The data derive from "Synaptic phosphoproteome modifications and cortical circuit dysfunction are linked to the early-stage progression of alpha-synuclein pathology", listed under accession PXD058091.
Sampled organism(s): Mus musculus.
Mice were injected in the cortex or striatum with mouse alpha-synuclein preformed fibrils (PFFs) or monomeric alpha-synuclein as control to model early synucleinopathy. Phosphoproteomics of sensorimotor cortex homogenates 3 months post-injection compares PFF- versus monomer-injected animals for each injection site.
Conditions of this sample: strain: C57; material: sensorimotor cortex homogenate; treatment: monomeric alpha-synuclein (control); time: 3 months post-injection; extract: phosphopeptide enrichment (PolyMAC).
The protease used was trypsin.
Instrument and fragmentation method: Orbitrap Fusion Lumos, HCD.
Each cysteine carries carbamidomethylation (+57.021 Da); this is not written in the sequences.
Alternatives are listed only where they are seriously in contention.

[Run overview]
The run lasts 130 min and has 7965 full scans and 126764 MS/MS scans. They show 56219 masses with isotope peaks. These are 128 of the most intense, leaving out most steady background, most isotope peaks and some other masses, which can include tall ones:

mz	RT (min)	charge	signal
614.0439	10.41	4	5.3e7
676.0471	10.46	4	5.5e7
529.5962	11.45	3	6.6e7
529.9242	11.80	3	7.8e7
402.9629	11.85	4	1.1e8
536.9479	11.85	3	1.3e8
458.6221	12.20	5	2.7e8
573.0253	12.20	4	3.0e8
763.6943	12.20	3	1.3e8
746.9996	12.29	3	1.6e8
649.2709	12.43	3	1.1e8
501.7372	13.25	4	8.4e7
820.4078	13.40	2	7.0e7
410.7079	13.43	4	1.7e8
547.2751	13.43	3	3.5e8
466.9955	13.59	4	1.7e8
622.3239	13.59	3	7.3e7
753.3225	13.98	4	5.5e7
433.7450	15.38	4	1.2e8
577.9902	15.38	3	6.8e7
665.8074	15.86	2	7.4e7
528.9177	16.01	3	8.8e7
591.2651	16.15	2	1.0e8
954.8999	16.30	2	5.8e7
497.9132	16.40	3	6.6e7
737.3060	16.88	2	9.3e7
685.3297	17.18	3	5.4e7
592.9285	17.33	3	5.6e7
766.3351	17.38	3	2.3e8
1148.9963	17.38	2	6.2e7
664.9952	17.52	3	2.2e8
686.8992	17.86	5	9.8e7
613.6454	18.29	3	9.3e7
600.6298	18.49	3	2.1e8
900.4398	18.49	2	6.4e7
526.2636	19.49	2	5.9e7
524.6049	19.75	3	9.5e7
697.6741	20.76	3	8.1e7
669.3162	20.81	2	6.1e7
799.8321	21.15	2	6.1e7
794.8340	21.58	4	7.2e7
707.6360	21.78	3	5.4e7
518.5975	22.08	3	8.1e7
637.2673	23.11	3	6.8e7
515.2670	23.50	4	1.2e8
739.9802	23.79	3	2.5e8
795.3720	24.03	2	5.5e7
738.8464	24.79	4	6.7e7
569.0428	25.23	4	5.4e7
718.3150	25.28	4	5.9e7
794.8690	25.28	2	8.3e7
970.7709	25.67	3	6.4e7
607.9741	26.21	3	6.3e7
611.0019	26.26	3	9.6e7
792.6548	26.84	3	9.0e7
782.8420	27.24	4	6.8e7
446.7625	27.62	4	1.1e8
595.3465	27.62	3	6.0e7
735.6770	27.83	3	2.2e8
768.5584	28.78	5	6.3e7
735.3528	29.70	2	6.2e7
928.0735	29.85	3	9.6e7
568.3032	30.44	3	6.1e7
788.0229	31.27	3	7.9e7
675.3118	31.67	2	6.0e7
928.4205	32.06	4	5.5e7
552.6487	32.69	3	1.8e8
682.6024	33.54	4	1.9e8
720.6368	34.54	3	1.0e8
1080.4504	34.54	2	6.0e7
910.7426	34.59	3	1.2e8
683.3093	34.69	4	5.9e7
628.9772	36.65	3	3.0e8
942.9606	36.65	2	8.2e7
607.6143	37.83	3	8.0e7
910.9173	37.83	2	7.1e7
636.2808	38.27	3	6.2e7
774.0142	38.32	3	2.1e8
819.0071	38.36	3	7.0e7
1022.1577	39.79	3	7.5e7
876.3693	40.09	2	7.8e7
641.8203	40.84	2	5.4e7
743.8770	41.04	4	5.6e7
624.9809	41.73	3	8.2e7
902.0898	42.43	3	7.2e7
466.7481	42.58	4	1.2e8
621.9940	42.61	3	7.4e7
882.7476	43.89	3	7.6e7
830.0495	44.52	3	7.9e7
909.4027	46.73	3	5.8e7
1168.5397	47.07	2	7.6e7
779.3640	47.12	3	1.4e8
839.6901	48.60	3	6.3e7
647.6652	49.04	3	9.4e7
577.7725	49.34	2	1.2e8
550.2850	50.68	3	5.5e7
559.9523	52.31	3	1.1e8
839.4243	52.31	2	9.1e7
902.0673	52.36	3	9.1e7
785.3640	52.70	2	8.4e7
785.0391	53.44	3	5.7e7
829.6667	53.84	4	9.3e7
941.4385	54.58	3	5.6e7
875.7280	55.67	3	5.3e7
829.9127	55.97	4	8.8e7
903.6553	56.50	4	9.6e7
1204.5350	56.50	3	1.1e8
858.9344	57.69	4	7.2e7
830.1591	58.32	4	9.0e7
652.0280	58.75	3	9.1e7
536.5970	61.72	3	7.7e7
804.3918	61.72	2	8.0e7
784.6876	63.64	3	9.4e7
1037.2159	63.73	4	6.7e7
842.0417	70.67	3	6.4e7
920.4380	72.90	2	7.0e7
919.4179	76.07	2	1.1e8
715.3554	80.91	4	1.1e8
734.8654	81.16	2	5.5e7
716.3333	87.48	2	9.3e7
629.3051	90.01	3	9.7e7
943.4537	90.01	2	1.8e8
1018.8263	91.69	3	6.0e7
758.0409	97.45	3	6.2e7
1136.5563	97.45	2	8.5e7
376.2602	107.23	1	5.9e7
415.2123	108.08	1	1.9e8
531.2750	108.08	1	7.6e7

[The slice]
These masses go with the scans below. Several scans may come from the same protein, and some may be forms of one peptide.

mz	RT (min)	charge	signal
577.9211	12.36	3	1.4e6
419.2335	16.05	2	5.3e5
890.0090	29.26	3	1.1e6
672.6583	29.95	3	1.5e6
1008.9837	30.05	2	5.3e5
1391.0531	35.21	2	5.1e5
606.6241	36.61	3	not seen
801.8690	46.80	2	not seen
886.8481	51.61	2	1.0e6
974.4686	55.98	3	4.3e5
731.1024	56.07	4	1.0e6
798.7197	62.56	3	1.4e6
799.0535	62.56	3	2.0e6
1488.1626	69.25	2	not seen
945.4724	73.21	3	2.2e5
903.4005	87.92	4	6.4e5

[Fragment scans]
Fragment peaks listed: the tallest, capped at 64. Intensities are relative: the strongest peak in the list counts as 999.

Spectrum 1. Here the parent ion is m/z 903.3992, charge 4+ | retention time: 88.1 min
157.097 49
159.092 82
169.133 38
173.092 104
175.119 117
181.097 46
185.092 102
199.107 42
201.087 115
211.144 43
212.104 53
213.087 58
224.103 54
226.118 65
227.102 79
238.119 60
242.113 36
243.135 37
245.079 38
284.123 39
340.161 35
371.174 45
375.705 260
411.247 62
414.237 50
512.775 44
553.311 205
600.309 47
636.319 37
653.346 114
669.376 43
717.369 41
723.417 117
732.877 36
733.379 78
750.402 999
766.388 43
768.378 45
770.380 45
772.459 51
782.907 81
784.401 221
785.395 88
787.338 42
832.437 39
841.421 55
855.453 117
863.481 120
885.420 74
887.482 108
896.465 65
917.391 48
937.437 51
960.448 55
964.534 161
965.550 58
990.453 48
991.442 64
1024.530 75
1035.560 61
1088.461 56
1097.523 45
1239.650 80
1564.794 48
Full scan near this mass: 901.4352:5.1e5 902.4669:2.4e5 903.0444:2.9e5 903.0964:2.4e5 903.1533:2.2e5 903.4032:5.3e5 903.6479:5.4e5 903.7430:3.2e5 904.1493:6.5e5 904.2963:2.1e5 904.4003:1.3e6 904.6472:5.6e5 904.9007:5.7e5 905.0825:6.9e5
Candidate: SPWGKLDPYDS[Phospho]S[Phospho]EDDKEYVGFATLPNQVHR
Posterior probability: 25%
Next best: SPWGKLDPY[Phospho]DS[Phospho]SEDDKEYVGFATLPNQVHR - 15%; SPWGKLDPY[Phospho]DSS[Phospho]EDDKEYVGFATLPNQVHR - 15%; SPWGKLDPYDS[Phospho]SEDDKEY[Phospho]VGFATLPNQVHR - 15%; other - 30%
Protein: Septin-4 (Septin4, P28661), if the peptide is right
Ion assignments, taking the likeliest candidate: 175.119 is y1, 411.247 is y3, 653.346 is y5, 750.402 is y6, 375.705 is y6(2+), 863.481 is y7, 964.534 is y8, 1035.560 is y9, 1239.650 is y11, 185.092 is b2, 371.174 is b3, 669.376 is b6, 784.401 is b7, 636.319 is y5-17, 733.379 is y6-17, 766.388 is b7-18, 157.097 is a2, 173.092 is int AT, 211.144 is int LP, 212.104 is int PN, 213.087 is int DP, 245.079 is int ED, 340.161 is int PNQ, 414.237 is int GKLD, 159.092 is immonium W

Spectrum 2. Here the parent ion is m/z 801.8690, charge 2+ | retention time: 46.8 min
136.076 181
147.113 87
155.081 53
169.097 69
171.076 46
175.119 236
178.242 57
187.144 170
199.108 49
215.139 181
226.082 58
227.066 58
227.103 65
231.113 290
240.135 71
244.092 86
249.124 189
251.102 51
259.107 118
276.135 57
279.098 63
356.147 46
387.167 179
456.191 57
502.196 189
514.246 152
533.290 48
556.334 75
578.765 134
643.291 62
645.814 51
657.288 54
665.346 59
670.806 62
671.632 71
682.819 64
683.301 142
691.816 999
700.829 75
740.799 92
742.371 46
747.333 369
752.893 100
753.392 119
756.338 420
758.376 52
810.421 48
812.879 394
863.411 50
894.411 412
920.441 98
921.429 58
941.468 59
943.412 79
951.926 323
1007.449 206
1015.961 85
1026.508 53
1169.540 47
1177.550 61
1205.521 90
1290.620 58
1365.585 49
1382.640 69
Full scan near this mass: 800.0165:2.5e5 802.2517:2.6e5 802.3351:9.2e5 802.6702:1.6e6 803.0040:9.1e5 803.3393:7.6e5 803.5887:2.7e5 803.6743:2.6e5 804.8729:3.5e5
Candidate: TLLS[Phospho]TSGGSADIDASK
Posterior probability: 75%
Next best: TLLST[Phospho]SGGSADIDASK - 15%
Protein: Volume-regulated anion channel subunit LRRC8B (Lrrc8b, Q5DU41)
Ion assignments, taking the likeliest candidate: 147.113 is y1, 533.290 is y5, 863.411 is y9, 215.139 is b2, 683.301 is b6, 1290.620 is y14-98, 645.814 is y14-98(2+), 187.144 is a2

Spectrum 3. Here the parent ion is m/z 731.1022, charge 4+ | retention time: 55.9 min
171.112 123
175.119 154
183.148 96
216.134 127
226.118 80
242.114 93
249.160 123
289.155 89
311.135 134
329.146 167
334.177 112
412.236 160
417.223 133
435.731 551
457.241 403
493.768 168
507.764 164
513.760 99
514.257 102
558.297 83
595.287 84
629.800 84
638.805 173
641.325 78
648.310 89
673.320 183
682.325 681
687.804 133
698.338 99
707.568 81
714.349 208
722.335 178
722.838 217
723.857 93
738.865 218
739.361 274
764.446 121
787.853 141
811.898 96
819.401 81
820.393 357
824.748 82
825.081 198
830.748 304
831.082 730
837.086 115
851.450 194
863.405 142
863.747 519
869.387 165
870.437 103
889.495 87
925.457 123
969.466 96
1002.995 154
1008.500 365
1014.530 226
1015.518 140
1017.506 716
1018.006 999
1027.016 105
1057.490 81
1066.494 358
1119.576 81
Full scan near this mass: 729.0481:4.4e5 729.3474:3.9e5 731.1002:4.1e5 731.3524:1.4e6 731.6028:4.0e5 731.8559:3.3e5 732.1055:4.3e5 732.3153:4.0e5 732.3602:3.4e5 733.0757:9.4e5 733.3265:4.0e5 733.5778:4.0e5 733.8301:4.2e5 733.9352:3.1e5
Candidate: GLYPGSSKPSPIYISSYSS[Phospho]PAREQNR
Posterior probability: 65%
Next best: GLYPGSSKPSPIYISSYS[Phospho]SPAREQNR - 30%
Protein: Plakophilin-4 (Pkp4, Q68FH0)
Ion assignments, taking the likeliest candidate: 175.119 is y1, 417.223 is y3, 870.437 is y7, 435.731 is y7(2+), 687.804 is y11(2+), 787.853 is y13(2+), 869.387 is y14(2+), 1066.494 is y18(2+), 863.405 is y23(3+), 171.112 is b2, 334.177 is b3, 513.760 is y9-98(2+), 595.287 is y10-98(2+), 638.805 is y11-98(2+), 682.325 is y12-98(2+), 738.865 is y13-98(2+), 820.393 is y14-98(2+), 925.457 is y16-98(2+), 1017.506 is y18-98(2+), 1057.490 is y18-18(2+), 242.114 is int PGS, 329.146 is int PGSS, 457.241 is int PGSSK, 558.297 is int PSPIY, 514.257 is y9-98(2+) 13C, 739.361 is y13-98(2+) 13C, 1018.006 is y18-98(2+) 13C

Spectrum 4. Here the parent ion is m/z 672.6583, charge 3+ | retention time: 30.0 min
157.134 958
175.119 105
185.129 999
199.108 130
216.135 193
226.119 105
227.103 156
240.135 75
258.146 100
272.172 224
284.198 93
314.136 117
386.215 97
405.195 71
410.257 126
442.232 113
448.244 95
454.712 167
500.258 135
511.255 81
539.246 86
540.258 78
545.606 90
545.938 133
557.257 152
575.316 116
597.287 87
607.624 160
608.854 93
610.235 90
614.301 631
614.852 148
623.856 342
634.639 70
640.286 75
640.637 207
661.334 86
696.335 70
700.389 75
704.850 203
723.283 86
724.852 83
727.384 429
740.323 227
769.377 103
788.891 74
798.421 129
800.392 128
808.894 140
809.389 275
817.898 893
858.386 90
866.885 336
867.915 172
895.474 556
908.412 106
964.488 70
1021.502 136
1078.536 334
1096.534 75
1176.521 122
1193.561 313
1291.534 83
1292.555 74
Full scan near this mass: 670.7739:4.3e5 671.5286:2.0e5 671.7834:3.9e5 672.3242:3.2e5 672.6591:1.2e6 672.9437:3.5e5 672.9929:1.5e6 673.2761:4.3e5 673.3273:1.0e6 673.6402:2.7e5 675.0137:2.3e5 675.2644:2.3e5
Candidate: AIVPESKN[Deamidated]GGS[Phospho]PALNNNPR
Posterior probability: 90%
Protein: Phospholipid phosphatase 3 (Plpp3, Q99JY8)
Ion assignments: 175.119 is y1, 272.172 is y2, 386.215 is y3, 500.258 is y4, 614.301 is y5, 727.384 is y6, 798.421 is y7, 895.474 is y8, 448.244 is y8(2+), 1176.521 is y11, 1291.534 is y12, 866.885 is y16(2+), 185.129 is b2, 284.198 is b3, 964.488 is y9-98, 1078.536 is y11-98, 1193.561 is y12-98, 597.287 is y12-98(2+), 661.334 is y13-98(2+), 704.850 is y14-98(2+), 769.377 is y15-98(2+), 817.898 is y16-98(2+), 157.134 is a2, 199.108 is int PE-28, 216.135 is int SK, 227.103 is int PE, 314.136 is int PES, 442.232 is int PESK, 557.257 is int PESKN[Deamidated]

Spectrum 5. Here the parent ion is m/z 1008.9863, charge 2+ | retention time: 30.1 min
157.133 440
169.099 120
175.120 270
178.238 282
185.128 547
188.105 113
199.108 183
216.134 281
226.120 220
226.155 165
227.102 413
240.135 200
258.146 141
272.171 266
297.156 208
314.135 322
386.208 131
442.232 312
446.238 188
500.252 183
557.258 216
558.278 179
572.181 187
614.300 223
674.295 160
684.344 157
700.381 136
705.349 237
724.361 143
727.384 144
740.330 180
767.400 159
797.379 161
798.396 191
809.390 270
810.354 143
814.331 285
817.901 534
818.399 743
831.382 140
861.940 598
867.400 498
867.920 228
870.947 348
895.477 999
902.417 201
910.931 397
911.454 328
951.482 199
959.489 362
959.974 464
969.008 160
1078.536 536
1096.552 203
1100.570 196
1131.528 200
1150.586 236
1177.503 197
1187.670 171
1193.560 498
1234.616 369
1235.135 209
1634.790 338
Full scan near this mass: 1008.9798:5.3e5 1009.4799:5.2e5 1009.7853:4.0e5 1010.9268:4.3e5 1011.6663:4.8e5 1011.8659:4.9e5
Candidate: AIVPES[Phospho]KN[Deamidated]GGSPALNNNPR isolated at M+1
Posterior probability: 90%
Protein: Phospholipid phosphatase 3 (Plpp3, Q99JY8)
Ion assignments: 175.120 is y1, 272.171 is y2, 386.208 is y3, 500.252 is y4, 614.300 is y5, 727.384 is y6, 895.477 is y8, 1096.552 is y11, 185.128 is b2, 1078.536 is y11-18, 1193.560 is y12-18, 1634.790 is y16-98, 817.901 is y16-98(2+), 902.417 is b8-18, 157.133 is a2, 959.489 is precursor-98(2+), 818.399 is y16-98(2+) 13C

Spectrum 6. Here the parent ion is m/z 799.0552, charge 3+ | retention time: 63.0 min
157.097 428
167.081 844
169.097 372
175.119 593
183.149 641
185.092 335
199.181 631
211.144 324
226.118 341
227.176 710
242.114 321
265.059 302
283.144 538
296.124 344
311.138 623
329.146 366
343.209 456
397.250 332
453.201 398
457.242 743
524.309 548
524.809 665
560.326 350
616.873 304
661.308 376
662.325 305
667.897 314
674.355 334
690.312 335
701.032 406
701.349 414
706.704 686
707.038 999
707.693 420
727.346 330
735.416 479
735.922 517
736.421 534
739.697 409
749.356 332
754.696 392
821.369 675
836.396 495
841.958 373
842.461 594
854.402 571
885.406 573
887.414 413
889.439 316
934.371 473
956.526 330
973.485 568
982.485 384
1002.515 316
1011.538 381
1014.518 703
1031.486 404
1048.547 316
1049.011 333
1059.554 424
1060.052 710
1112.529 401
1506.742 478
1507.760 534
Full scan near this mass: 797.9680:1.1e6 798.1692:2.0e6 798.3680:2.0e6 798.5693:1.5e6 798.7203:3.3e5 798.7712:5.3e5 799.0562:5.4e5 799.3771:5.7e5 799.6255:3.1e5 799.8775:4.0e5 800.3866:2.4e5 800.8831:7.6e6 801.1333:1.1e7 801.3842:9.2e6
Candidate: GLYPGSSKPSPIYISSYSS[Phospho]PAR isolated at M+1
Posterior probability: 40%
Next best: GLYPGSSKPSPIYISSYS[Phospho]SPAR isolated at M+1 - 20%; GLYPGSSKPSPIYISS[Phospho]YSSPAR isolated at M+1 - 10%; other - 30%
Protein: Plakophilin-4 (Pkp4, Q68FH0), if the peptide is right
Ion assignments, taking the likeliest candidate: 175.119 is y1, 343.209 is y3, 934.371 is y8, 982.485 is y18(2+), 1112.529 is y20(2+), 662.325 is b7, 674.355 is b13(2+), 749.356 is y7-98, 836.396 is y8-98, 1506.742 is y14-98

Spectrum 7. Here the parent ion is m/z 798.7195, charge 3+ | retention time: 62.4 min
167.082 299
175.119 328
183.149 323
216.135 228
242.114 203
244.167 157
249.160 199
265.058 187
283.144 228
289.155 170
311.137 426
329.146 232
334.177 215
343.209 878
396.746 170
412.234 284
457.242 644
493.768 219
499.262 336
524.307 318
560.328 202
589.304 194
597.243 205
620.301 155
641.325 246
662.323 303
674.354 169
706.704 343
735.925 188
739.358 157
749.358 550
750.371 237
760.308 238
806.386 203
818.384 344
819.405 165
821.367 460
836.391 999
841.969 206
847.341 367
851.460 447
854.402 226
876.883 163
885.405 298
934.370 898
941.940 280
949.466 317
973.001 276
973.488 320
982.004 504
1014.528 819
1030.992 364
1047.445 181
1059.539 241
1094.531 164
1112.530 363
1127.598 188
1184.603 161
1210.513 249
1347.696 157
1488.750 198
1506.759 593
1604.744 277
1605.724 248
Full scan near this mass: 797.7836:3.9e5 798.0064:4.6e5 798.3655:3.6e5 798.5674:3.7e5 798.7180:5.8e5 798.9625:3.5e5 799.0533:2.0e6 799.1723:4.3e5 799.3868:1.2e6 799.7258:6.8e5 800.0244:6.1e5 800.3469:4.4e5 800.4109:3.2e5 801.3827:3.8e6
Candidate: GLYPGSSKPSPIYISSYSS[Phospho]PAR
Posterior probability: 95%
Protein: Plakophilin-4 (Pkp4, Q68FH0)
Ion assignments: 175.119 is y1, 343.209 is y3, 597.243 is y5, 760.308 is y6, 847.341 is y7, 934.370 is y8, 1047.445 is y9, 1210.513 is y10, 1604.744 is y14, 1030.992 is y19(2+), 1112.530 is y20(2+), 334.177 is b3, 662.323 is b7, 1347.696 is b13, 674.354 is b13(2+), 412.234 is y4-98, 499.262 is y5-98, 749.358 is y7-98, 836.391 is y8-98, 949.466 is y9-98, 1506.759 is y14-98, 982.004 is y19-98(2+), 216.135 is int SK, 242.114 is int PGS, 265.058 is int S[Phospho]P, 329.146 is int PGSS, 457.242 is int PGSSK

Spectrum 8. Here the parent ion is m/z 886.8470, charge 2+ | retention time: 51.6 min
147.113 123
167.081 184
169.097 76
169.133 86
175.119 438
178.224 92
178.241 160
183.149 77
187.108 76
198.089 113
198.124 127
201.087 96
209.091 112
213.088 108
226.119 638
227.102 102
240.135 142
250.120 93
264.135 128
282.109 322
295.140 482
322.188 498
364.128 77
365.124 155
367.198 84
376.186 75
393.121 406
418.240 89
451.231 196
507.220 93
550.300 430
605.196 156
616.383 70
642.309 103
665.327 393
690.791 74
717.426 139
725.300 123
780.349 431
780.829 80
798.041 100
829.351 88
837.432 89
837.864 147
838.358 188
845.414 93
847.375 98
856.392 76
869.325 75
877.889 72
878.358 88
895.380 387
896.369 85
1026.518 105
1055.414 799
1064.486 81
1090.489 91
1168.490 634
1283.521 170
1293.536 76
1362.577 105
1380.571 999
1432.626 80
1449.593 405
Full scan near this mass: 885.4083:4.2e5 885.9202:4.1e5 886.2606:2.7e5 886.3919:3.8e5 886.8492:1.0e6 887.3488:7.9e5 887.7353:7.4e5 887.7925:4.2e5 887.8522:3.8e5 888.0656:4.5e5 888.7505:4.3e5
Candidate: PQS[Phospho]PDLCDDDVEFR
Posterior probability: 99%
Protein: Septin-4 (Septin4, P28661)
Ion assignments: 175.119 is y1, 322.188 is y2, 451.231 is y3, 550.300 is y4, 665.327 is y5, 780.349 is y6, 895.380 is y7, 1055.414 is y8, 1168.490 is y9, 1283.521 is y10, 1380.571 is y11, 690.791 is y11(2+), 226.119 is b2, 393.121 is b3, 605.196 is b5, 878.358 is y7-17, 1362.577 is y11-18, 1449.593 is y12-98, 725.300 is y12-98(2+), 209.091 is b2-17, 295.140 is b3-98, 507.220 is b5-98, 198.124 is a2, 365.124 is a3, 837.864 is precursor-98(2+), 213.088 is int PD, 376.186 is int VEF, 838.358 is precursor-98(2+) 13C

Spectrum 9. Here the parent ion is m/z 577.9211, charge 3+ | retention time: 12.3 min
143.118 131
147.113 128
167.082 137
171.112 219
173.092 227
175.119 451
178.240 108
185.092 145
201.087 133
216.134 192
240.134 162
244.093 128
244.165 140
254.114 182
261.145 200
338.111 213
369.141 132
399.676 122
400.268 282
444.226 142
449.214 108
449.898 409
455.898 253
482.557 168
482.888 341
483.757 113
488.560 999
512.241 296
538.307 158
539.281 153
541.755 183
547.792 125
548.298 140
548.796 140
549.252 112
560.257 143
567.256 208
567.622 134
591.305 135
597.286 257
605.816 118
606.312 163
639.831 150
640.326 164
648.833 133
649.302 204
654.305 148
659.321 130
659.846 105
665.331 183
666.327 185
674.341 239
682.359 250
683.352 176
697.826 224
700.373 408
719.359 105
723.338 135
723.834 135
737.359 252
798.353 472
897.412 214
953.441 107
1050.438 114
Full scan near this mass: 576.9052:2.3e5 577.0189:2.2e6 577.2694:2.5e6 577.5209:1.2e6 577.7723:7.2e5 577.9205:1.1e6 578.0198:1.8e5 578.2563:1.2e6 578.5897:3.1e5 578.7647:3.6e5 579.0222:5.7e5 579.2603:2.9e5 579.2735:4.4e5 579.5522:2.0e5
Candidate: VAS[Phospho]PSQGQVGSSS[Phospho]PKR
Posterior probability: 85%
Next best: VAS[Phospho]PSQGQVGSS[Phospho]SPKR - 10%
Protein: Plakophilin-4 (Pkp4, Q68FH0)
Ion assignments, taking the likeliest candidate: 175.119 is y1, 400.268 is y3, 654.305 is y5, 798.353 is y7, 399.676 is y7(2+), 897.412 is y8, 449.214 is y8(2+), 541.755 is y10(2+), 649.302 is y12(2+), 697.826 is y13(2+), 171.112 is b2, 338.111 is b3, 549.252 is y4-18, 700.373 is y7-98, 648.833 is y13-98(2+), 240.134 is b3-98, 737.359 is b8-98, 143.118 is a2

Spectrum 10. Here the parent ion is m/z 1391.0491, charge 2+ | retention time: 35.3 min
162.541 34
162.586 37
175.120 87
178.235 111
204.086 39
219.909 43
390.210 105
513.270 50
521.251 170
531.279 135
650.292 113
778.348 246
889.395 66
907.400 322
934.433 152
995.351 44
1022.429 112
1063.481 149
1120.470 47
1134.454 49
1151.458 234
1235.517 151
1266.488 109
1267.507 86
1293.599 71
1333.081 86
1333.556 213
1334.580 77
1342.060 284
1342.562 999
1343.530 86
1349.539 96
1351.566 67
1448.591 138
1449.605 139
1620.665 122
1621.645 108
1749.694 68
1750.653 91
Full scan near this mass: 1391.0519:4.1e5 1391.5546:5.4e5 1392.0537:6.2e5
Candidate: KLSSNCSGVEGDVT[Phospho]DEDEGAEMSQR isolated at M+1
Posterior probability: 90%
Next best: KLS[Phospho]SN[Deamidated]CSGVEGDVTDEDEGAEMSQR - 5%
Protein: Inactive phospholipase C-like protein 2 (Plcl2, Q8K394)
Ion assignments, taking the likeliest candidate: 175.120 is y1, 390.210 is y3, 521.251 is y4, 650.292 is y5, 778.348 is y7, 907.400 is y8, 1022.429 is y9, 1151.458 is y10, 1266.488 is y11, 889.395 is y8-18, 1134.454 is y10-17, 1349.539 is y12-98, 1448.591 is y13-98, 1620.665 is y15-98, 1749.694 is y16-98, 513.270 is b5-17, 1449.605 is y13-98 13C

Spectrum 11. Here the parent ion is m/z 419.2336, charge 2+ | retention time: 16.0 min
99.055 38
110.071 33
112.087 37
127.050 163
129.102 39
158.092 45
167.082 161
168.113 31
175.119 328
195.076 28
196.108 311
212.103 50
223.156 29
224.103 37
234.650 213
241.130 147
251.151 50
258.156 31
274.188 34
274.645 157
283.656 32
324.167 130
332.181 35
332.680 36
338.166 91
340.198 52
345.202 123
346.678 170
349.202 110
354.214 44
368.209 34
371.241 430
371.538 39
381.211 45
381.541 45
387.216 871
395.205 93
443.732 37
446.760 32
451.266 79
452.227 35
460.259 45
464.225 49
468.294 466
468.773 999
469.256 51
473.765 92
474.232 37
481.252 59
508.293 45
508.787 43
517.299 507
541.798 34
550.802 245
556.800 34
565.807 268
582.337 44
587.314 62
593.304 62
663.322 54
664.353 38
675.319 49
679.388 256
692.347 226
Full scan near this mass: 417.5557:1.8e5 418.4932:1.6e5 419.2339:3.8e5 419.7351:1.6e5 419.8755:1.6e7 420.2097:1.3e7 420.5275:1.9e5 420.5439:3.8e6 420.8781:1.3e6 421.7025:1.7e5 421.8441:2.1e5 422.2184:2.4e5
Candidate: LHISPDR
Posterior probability: 25%
Next best: other - 75%
Protein: Macrophage migration inhibitory factor (Mif, P34884), if the peptide is right
Ion assignments: 175.119 is y1, 474.232 is y4, 587.314 is y5, 251.151 is b2, 451.266 is b4, 332.181 is b6(2+), 158.092 is y1-17, 223.156 is a2, 110.071 is immonium H, 112.087 is immonium R-17

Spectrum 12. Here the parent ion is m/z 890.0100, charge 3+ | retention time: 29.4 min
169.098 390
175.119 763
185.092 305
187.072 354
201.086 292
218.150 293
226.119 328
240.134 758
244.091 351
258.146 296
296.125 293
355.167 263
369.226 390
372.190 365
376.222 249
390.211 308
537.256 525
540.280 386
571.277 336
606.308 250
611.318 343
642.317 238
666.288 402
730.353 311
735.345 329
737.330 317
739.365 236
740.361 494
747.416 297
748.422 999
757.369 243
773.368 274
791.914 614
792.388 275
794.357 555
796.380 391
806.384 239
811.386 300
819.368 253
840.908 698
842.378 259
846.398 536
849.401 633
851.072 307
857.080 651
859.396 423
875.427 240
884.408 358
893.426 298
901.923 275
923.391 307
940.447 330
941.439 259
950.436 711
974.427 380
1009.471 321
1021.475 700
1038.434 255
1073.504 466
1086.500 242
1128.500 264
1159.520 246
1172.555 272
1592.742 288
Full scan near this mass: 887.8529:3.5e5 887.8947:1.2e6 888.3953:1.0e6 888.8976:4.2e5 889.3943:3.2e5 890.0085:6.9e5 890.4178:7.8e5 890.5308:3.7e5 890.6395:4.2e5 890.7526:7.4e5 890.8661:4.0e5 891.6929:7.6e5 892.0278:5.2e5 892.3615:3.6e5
Candidate: LSSNCSGVEGDVT[Phospho]DEDEGAEM[Oxidation]SQR
Posterior probability: 35%
Next best: LS[Phospho]SNCSGVEGDVTDEDEGAEM[Oxidation]SQR - 20%; LSS[Phospho]NCSGVEGDVTDEDEGAEM[Oxidation]SQR - 15%; LSSNCS[Phospho]GVEGDVTDEDEGAEM[Oxidation]SQR - 15%
Protein: Inactive phospholipase C-like protein 2 (Plcl2, Q8K394)
Ion assignments, taking the likeliest candidate: 175.119 is y1, 390.211 is y3, 666.288 is y5, 737.330 is y6, 794.357 is y7, 923.391 is y8, 1038.434 is y9, 730.353 is y7-64, 859.396 is y8-64, 974.427 is y9-64

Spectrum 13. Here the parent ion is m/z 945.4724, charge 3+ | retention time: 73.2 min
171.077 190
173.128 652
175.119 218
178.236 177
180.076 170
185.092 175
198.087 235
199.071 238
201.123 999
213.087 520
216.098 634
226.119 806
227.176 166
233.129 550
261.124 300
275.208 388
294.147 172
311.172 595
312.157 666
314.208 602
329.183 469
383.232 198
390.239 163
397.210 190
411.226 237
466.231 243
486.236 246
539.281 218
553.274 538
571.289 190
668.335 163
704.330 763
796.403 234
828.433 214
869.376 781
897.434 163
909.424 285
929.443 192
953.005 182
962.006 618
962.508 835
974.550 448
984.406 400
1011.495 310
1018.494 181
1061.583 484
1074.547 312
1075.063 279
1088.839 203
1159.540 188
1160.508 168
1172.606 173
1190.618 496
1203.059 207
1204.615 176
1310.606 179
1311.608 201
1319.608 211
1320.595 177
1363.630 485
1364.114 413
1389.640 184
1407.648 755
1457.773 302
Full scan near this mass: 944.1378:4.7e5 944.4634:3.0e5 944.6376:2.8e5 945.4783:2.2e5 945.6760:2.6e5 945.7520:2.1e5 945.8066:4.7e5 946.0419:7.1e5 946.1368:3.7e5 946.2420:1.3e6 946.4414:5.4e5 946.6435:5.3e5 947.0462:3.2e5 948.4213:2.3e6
Candidate: QSLPYPQPGLES[Phospho]PGIESPTSSVLDKK
Posterior probability: 90%
Protein: Volume-regulated anion channel subunit LRRC8B (Lrrc8b, Q5DU41)
Ion assignments: 275.208 is y2, 390.239 is y3, 974.550 is y9, 1061.583 is y10, 1190.618 is y11, 1457.773 is y14, 216.098 is b2, 329.183 is b3, 1172.606 is y11-18, 828.433 is y16-98(2+), 962.006 is y19-98(2+), 1074.547 is y21-98(2+), 1204.615 is y23-98(2+), 198.087 is b2-18, 199.071 is b2-17, 311.172 is b3-18, 312.157 is b3-17, 571.289 is b5-18, 668.335 is b6-18, 796.403 is b7-18, 397.210 is int PGLE, 486.236 is int PYPQ, 962.508 is y19-98(2+) 13C

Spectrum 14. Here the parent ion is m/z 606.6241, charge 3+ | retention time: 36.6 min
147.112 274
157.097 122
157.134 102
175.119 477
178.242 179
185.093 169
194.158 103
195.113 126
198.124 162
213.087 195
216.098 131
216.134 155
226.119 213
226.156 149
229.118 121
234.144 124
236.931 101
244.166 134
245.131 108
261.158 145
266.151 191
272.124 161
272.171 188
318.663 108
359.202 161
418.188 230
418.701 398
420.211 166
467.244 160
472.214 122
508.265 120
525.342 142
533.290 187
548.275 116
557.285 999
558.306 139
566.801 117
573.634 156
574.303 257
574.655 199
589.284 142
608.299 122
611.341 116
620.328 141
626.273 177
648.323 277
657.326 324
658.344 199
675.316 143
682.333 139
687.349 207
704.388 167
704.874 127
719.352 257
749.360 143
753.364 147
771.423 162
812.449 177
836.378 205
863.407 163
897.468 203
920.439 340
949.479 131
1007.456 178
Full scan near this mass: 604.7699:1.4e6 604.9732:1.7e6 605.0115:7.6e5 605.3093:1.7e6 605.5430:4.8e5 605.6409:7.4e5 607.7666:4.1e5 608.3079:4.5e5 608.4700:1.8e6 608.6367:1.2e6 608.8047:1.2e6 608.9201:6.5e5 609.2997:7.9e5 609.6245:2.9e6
Candidate: S[Phospho]KTLLSTSGGSADIDASK
Posterior probability: 75%
Next best: SKT[Phospho]LLSTSGGSADIDASK - 15%; SKTLLS[Phospho]TSGGSADIDASK - 5%
Protein: Volume-regulated anion channel subunit LRRC8B (Lrrc8b, Q5DU41)
Ion assignments, taking the likeliest candidate: 147.112 is y1, 234.144 is y2, 420.211 is y4, 533.290 is y5, 648.323 is y6, 719.352 is y7, 863.407 is y9, 920.439 is y10, 1007.456 is y11, 836.378 is b17(2+), 216.134 is y2-18, 753.364 is y16-17(2+), 198.124 is b2-98, 525.342 is b5-98, 216.098 is int GSA

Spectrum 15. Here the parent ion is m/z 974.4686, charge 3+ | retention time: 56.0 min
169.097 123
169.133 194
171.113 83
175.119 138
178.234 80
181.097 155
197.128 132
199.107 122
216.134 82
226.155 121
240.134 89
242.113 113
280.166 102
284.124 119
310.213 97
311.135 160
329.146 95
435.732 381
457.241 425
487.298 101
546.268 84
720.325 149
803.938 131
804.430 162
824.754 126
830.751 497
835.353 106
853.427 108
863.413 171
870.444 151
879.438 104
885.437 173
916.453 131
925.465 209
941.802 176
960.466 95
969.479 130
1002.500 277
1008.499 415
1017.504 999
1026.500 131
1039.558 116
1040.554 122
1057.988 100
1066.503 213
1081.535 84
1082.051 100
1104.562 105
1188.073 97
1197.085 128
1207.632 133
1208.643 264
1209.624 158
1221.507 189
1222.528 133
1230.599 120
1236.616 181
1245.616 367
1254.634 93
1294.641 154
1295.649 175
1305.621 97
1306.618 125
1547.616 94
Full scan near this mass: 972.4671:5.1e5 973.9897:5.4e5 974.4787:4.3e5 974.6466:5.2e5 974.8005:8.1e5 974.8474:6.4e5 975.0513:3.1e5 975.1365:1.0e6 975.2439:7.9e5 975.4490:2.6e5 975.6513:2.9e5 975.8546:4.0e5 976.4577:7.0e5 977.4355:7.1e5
Candidate: GLYPGSSKPSPIYISSYSS[Phospho]PAREQNR
Posterior probability: 80%
Next best: other - 20%
Protein: Plakophilin-4 (Pkp4, Q68FH0), if the peptide is right
Ion assignments: 175.119 is y1, 546.268 is y4, 870.444 is y7, 435.732 is y7(2+), 1066.503 is y18(2+), 863.413 is y23(3+), 171.113 is b2, 853.427 is y7-17, 1026.500 is y9-98, 925.465 is y16-98(2+), 1017.504 is y18-98(2+), 1057.988 is y18-17(2+), 1081.535 is y19-98(2+), 1197.085 is y22-98(2+), 1245.616 is y23-98(2+), 941.802 is precursor-98(3+), 242.113 is int PGS, 329.146 is int PGSS, 457.241 is int PGSSK

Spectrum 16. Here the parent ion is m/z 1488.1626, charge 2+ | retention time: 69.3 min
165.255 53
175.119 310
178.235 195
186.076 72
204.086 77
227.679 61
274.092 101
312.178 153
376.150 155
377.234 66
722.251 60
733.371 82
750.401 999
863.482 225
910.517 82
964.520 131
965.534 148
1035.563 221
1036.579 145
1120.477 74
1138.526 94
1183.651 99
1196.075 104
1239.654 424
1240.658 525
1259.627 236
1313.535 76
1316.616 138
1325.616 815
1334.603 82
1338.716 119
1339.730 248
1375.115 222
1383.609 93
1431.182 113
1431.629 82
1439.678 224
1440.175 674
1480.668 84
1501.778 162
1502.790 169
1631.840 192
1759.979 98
Candidate: LDPYDS[Phospho]SEDDKEYVGFATLPNQVHR
Posterior probability: 35%
Next best: LDPYDSS[Phospho]EDDKEYVGFATLPNQVHR - 30%; LDPY[Phospho]DSSEDDKEYVGFATLPNQVHR - 20%
Protein: Septin-4 (Septin4, P28661)
Ion assignments, taking the likeliest candidate: 175.119 is y1, 312.178 is y2, 750.401 is y6, 863.482 is y7, 964.520 is y8, 1035.563 is y9, 1239.654 is y11, 1338.716 is y12, 1501.778 is y13, 1431.629 is y24(2+), 733.371 is y6-17, 376.150 is int DPY, 1240.658 is y11 13C, 1502.790 is y13 13C

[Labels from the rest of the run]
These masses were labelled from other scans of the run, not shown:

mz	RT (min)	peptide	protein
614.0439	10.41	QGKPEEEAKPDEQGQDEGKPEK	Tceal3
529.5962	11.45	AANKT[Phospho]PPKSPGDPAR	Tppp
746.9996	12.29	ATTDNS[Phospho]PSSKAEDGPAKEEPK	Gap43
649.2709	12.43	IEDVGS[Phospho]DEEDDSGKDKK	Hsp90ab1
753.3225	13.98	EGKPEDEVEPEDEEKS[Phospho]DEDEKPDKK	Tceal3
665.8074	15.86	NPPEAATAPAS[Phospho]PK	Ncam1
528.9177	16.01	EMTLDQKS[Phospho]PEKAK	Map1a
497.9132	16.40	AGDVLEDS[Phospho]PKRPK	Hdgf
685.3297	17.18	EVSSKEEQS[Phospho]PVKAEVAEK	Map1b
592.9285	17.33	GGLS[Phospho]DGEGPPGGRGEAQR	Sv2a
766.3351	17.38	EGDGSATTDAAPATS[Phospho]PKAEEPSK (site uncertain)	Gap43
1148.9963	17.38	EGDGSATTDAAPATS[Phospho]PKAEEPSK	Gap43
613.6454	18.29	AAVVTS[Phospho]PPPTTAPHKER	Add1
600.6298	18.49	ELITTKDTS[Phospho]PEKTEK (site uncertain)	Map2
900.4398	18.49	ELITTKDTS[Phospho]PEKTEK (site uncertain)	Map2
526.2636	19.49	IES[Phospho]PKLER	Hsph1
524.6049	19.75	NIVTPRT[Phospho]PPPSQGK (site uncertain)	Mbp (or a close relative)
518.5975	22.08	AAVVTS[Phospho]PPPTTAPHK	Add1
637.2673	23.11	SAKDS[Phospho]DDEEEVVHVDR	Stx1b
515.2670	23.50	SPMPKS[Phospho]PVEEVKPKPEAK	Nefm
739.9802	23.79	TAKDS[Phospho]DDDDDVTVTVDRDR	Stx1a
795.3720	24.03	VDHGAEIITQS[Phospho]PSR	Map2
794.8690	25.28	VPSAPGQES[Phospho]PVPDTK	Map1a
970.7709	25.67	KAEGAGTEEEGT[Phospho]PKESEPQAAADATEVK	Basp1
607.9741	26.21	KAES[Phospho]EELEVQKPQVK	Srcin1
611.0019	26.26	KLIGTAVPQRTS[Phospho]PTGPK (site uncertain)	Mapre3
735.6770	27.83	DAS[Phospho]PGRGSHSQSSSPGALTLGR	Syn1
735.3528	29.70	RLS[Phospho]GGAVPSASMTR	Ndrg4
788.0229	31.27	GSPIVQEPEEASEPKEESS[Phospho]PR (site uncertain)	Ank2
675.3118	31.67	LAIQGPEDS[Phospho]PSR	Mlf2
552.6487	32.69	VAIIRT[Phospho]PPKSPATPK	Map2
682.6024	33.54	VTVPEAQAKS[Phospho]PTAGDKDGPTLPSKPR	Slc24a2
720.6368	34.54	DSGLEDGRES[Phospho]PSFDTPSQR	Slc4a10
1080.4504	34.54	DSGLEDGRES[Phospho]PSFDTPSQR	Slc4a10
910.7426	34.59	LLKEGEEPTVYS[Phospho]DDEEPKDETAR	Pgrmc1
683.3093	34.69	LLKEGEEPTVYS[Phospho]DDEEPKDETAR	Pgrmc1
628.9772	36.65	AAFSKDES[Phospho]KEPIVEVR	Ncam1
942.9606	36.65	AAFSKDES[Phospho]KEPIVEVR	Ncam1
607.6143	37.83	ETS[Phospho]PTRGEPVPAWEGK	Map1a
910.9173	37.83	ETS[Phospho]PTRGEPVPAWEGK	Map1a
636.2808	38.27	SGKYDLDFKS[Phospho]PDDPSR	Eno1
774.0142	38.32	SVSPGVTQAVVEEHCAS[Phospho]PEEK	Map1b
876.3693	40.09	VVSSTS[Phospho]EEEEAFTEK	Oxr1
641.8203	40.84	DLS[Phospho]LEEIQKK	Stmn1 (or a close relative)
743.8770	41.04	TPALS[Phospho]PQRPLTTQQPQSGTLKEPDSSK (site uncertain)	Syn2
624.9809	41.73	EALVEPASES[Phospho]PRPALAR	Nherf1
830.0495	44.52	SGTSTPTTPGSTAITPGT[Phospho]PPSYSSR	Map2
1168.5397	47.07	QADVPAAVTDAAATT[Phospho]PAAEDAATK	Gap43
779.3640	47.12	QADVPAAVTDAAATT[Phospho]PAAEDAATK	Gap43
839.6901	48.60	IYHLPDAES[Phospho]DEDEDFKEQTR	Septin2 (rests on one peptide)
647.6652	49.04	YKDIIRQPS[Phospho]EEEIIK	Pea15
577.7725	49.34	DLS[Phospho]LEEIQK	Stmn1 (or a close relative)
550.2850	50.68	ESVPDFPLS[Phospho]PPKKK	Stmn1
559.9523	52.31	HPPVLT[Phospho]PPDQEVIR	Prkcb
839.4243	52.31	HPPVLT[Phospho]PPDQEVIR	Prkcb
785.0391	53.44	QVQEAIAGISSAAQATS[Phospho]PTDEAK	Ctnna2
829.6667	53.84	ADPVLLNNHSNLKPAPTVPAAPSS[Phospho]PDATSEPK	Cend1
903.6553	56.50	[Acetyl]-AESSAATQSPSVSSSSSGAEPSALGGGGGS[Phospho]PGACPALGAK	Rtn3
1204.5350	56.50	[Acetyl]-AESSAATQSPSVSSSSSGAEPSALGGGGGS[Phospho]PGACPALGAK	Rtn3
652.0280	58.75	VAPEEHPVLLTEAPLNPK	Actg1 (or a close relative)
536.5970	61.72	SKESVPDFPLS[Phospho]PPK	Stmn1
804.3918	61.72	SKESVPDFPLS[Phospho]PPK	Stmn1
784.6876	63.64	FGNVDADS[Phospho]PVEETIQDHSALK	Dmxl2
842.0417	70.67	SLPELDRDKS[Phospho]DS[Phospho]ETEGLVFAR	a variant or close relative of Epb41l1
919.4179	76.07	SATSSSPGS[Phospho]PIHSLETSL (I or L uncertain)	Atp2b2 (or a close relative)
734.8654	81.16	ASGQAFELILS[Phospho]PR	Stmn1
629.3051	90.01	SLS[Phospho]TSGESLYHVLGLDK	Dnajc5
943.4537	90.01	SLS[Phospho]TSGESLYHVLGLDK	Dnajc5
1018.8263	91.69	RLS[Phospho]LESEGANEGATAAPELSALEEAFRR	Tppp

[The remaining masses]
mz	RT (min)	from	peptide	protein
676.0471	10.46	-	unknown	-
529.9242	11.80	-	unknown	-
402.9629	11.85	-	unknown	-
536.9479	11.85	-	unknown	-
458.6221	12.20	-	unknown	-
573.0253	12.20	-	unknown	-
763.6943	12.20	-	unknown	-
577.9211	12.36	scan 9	VAS[Phospho]PSQGQVGSSS[Phospho]PKR (site uncertain)	Pkp4
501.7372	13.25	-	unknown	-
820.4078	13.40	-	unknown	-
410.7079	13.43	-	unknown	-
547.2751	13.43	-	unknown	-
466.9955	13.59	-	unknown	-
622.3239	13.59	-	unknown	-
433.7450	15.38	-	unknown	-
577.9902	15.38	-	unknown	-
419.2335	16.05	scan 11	LHISPDR (only a guess)	Mif, if the peptide is right
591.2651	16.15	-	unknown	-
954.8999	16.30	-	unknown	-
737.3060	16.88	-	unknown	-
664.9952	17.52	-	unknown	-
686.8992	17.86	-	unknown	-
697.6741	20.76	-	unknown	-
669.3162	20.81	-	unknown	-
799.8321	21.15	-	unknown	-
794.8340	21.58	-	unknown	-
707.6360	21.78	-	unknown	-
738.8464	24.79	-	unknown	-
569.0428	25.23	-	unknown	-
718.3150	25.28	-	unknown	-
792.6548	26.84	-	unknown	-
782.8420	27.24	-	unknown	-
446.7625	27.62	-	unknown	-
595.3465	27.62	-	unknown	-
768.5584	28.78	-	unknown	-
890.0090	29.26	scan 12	LSSNCSGVEGDVT[Phospho]DEDEGAEM[Oxidation]SQR (site uncertain)	Plcl2
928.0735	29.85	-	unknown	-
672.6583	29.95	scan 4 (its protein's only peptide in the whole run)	AIVPESKN[Deamidated]GGS[Phospho]PALNNNPR	Plpp3 (rests on one peptide)
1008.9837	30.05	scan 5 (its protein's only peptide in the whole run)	AIVPES[Phospho]KN[Deamidated]GGSPALNNNPR isolated at M+1	Plpp3 (rests on one peptide)
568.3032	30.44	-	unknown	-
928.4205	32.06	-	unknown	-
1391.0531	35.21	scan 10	KLSSNCSGVEGDVT[Phospho]DEDEGAEMSQR isolated at M+1 (modification uncertain)	Plcl2
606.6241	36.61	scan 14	S[Phospho]KTLLSTSGGSADIDASK (site uncertain)	Lrrc8b
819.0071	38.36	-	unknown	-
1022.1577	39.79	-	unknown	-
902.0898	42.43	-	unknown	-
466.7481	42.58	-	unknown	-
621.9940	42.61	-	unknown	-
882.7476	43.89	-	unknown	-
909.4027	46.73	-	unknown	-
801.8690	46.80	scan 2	TLLS[Phospho]TSGGSADIDASK (site uncertain)	Lrrc8b
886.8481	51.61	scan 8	PQS[Phospho]PDLCDDDVEFR	Septin4
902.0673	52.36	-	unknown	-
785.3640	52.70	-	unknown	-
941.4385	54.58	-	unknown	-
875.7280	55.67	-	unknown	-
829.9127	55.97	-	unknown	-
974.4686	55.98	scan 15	GLYPGSSKPSPIYISSYSS[Phospho]PAREQNR (uncertain)	Pkp4, if the peptide is right
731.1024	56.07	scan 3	GLYPGSSKPSPIYISSYSS[Phospho]PAREQNR (site uncertain)	Pkp4
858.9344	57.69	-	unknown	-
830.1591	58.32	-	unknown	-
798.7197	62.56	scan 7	GLYPGSSKPSPIYISSYSS[Phospho]PAR	Pkp4
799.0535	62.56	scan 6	GLYPGSSKPSPIYISSYSS[Phospho]PAR isolated at M+1 (only a guess)	Pkp4, if the peptide is right
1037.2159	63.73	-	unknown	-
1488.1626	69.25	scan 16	LDPYDS[Phospho]SEDDKEYVGFATLPNQVHR (site uncertain)	Septin4
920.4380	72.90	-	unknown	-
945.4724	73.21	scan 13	QSLPYPQPGLES[Phospho]PGIESPTSSVLDKK	Lrrc8b
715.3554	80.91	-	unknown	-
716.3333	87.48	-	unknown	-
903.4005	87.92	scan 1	SPWGKLDPYDS[Phospho]S[Phospho]EDDKEYVGFATLPNQVHR (only a guess)	Septin4, if the peptide is right
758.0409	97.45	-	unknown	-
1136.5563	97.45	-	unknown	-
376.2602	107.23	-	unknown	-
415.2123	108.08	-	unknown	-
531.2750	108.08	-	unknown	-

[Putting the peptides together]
- Scans 2, 13 and 14: 3 peptides of Volume-regulated anion channel subunit LRRC8B (Lrrc8b, Q5DU41). These scans cover residues 186-229 of its 803 residues.
- Scans 3, 7 and 9: 3 peptides of Plakophilin-4 (Pkp4, Q68FH0). These scans cover residues 324-339 and 1081-1106 of its 1190 residues. Scans 6 and 15 may belong here too.
- Scans 8 and 16: 2 peptides of Septin-4 (Septin4, P28661). These scans cover residues 66-79 and 112-136 of its 478 residues. Scan 1 may belong here too.
- Scans 10 and 12: 2 peptides of Inactive phospholipase C-like protein 2 (Plcl2, Q8K394). These scans cover residues 572-596 of its 1128 residues.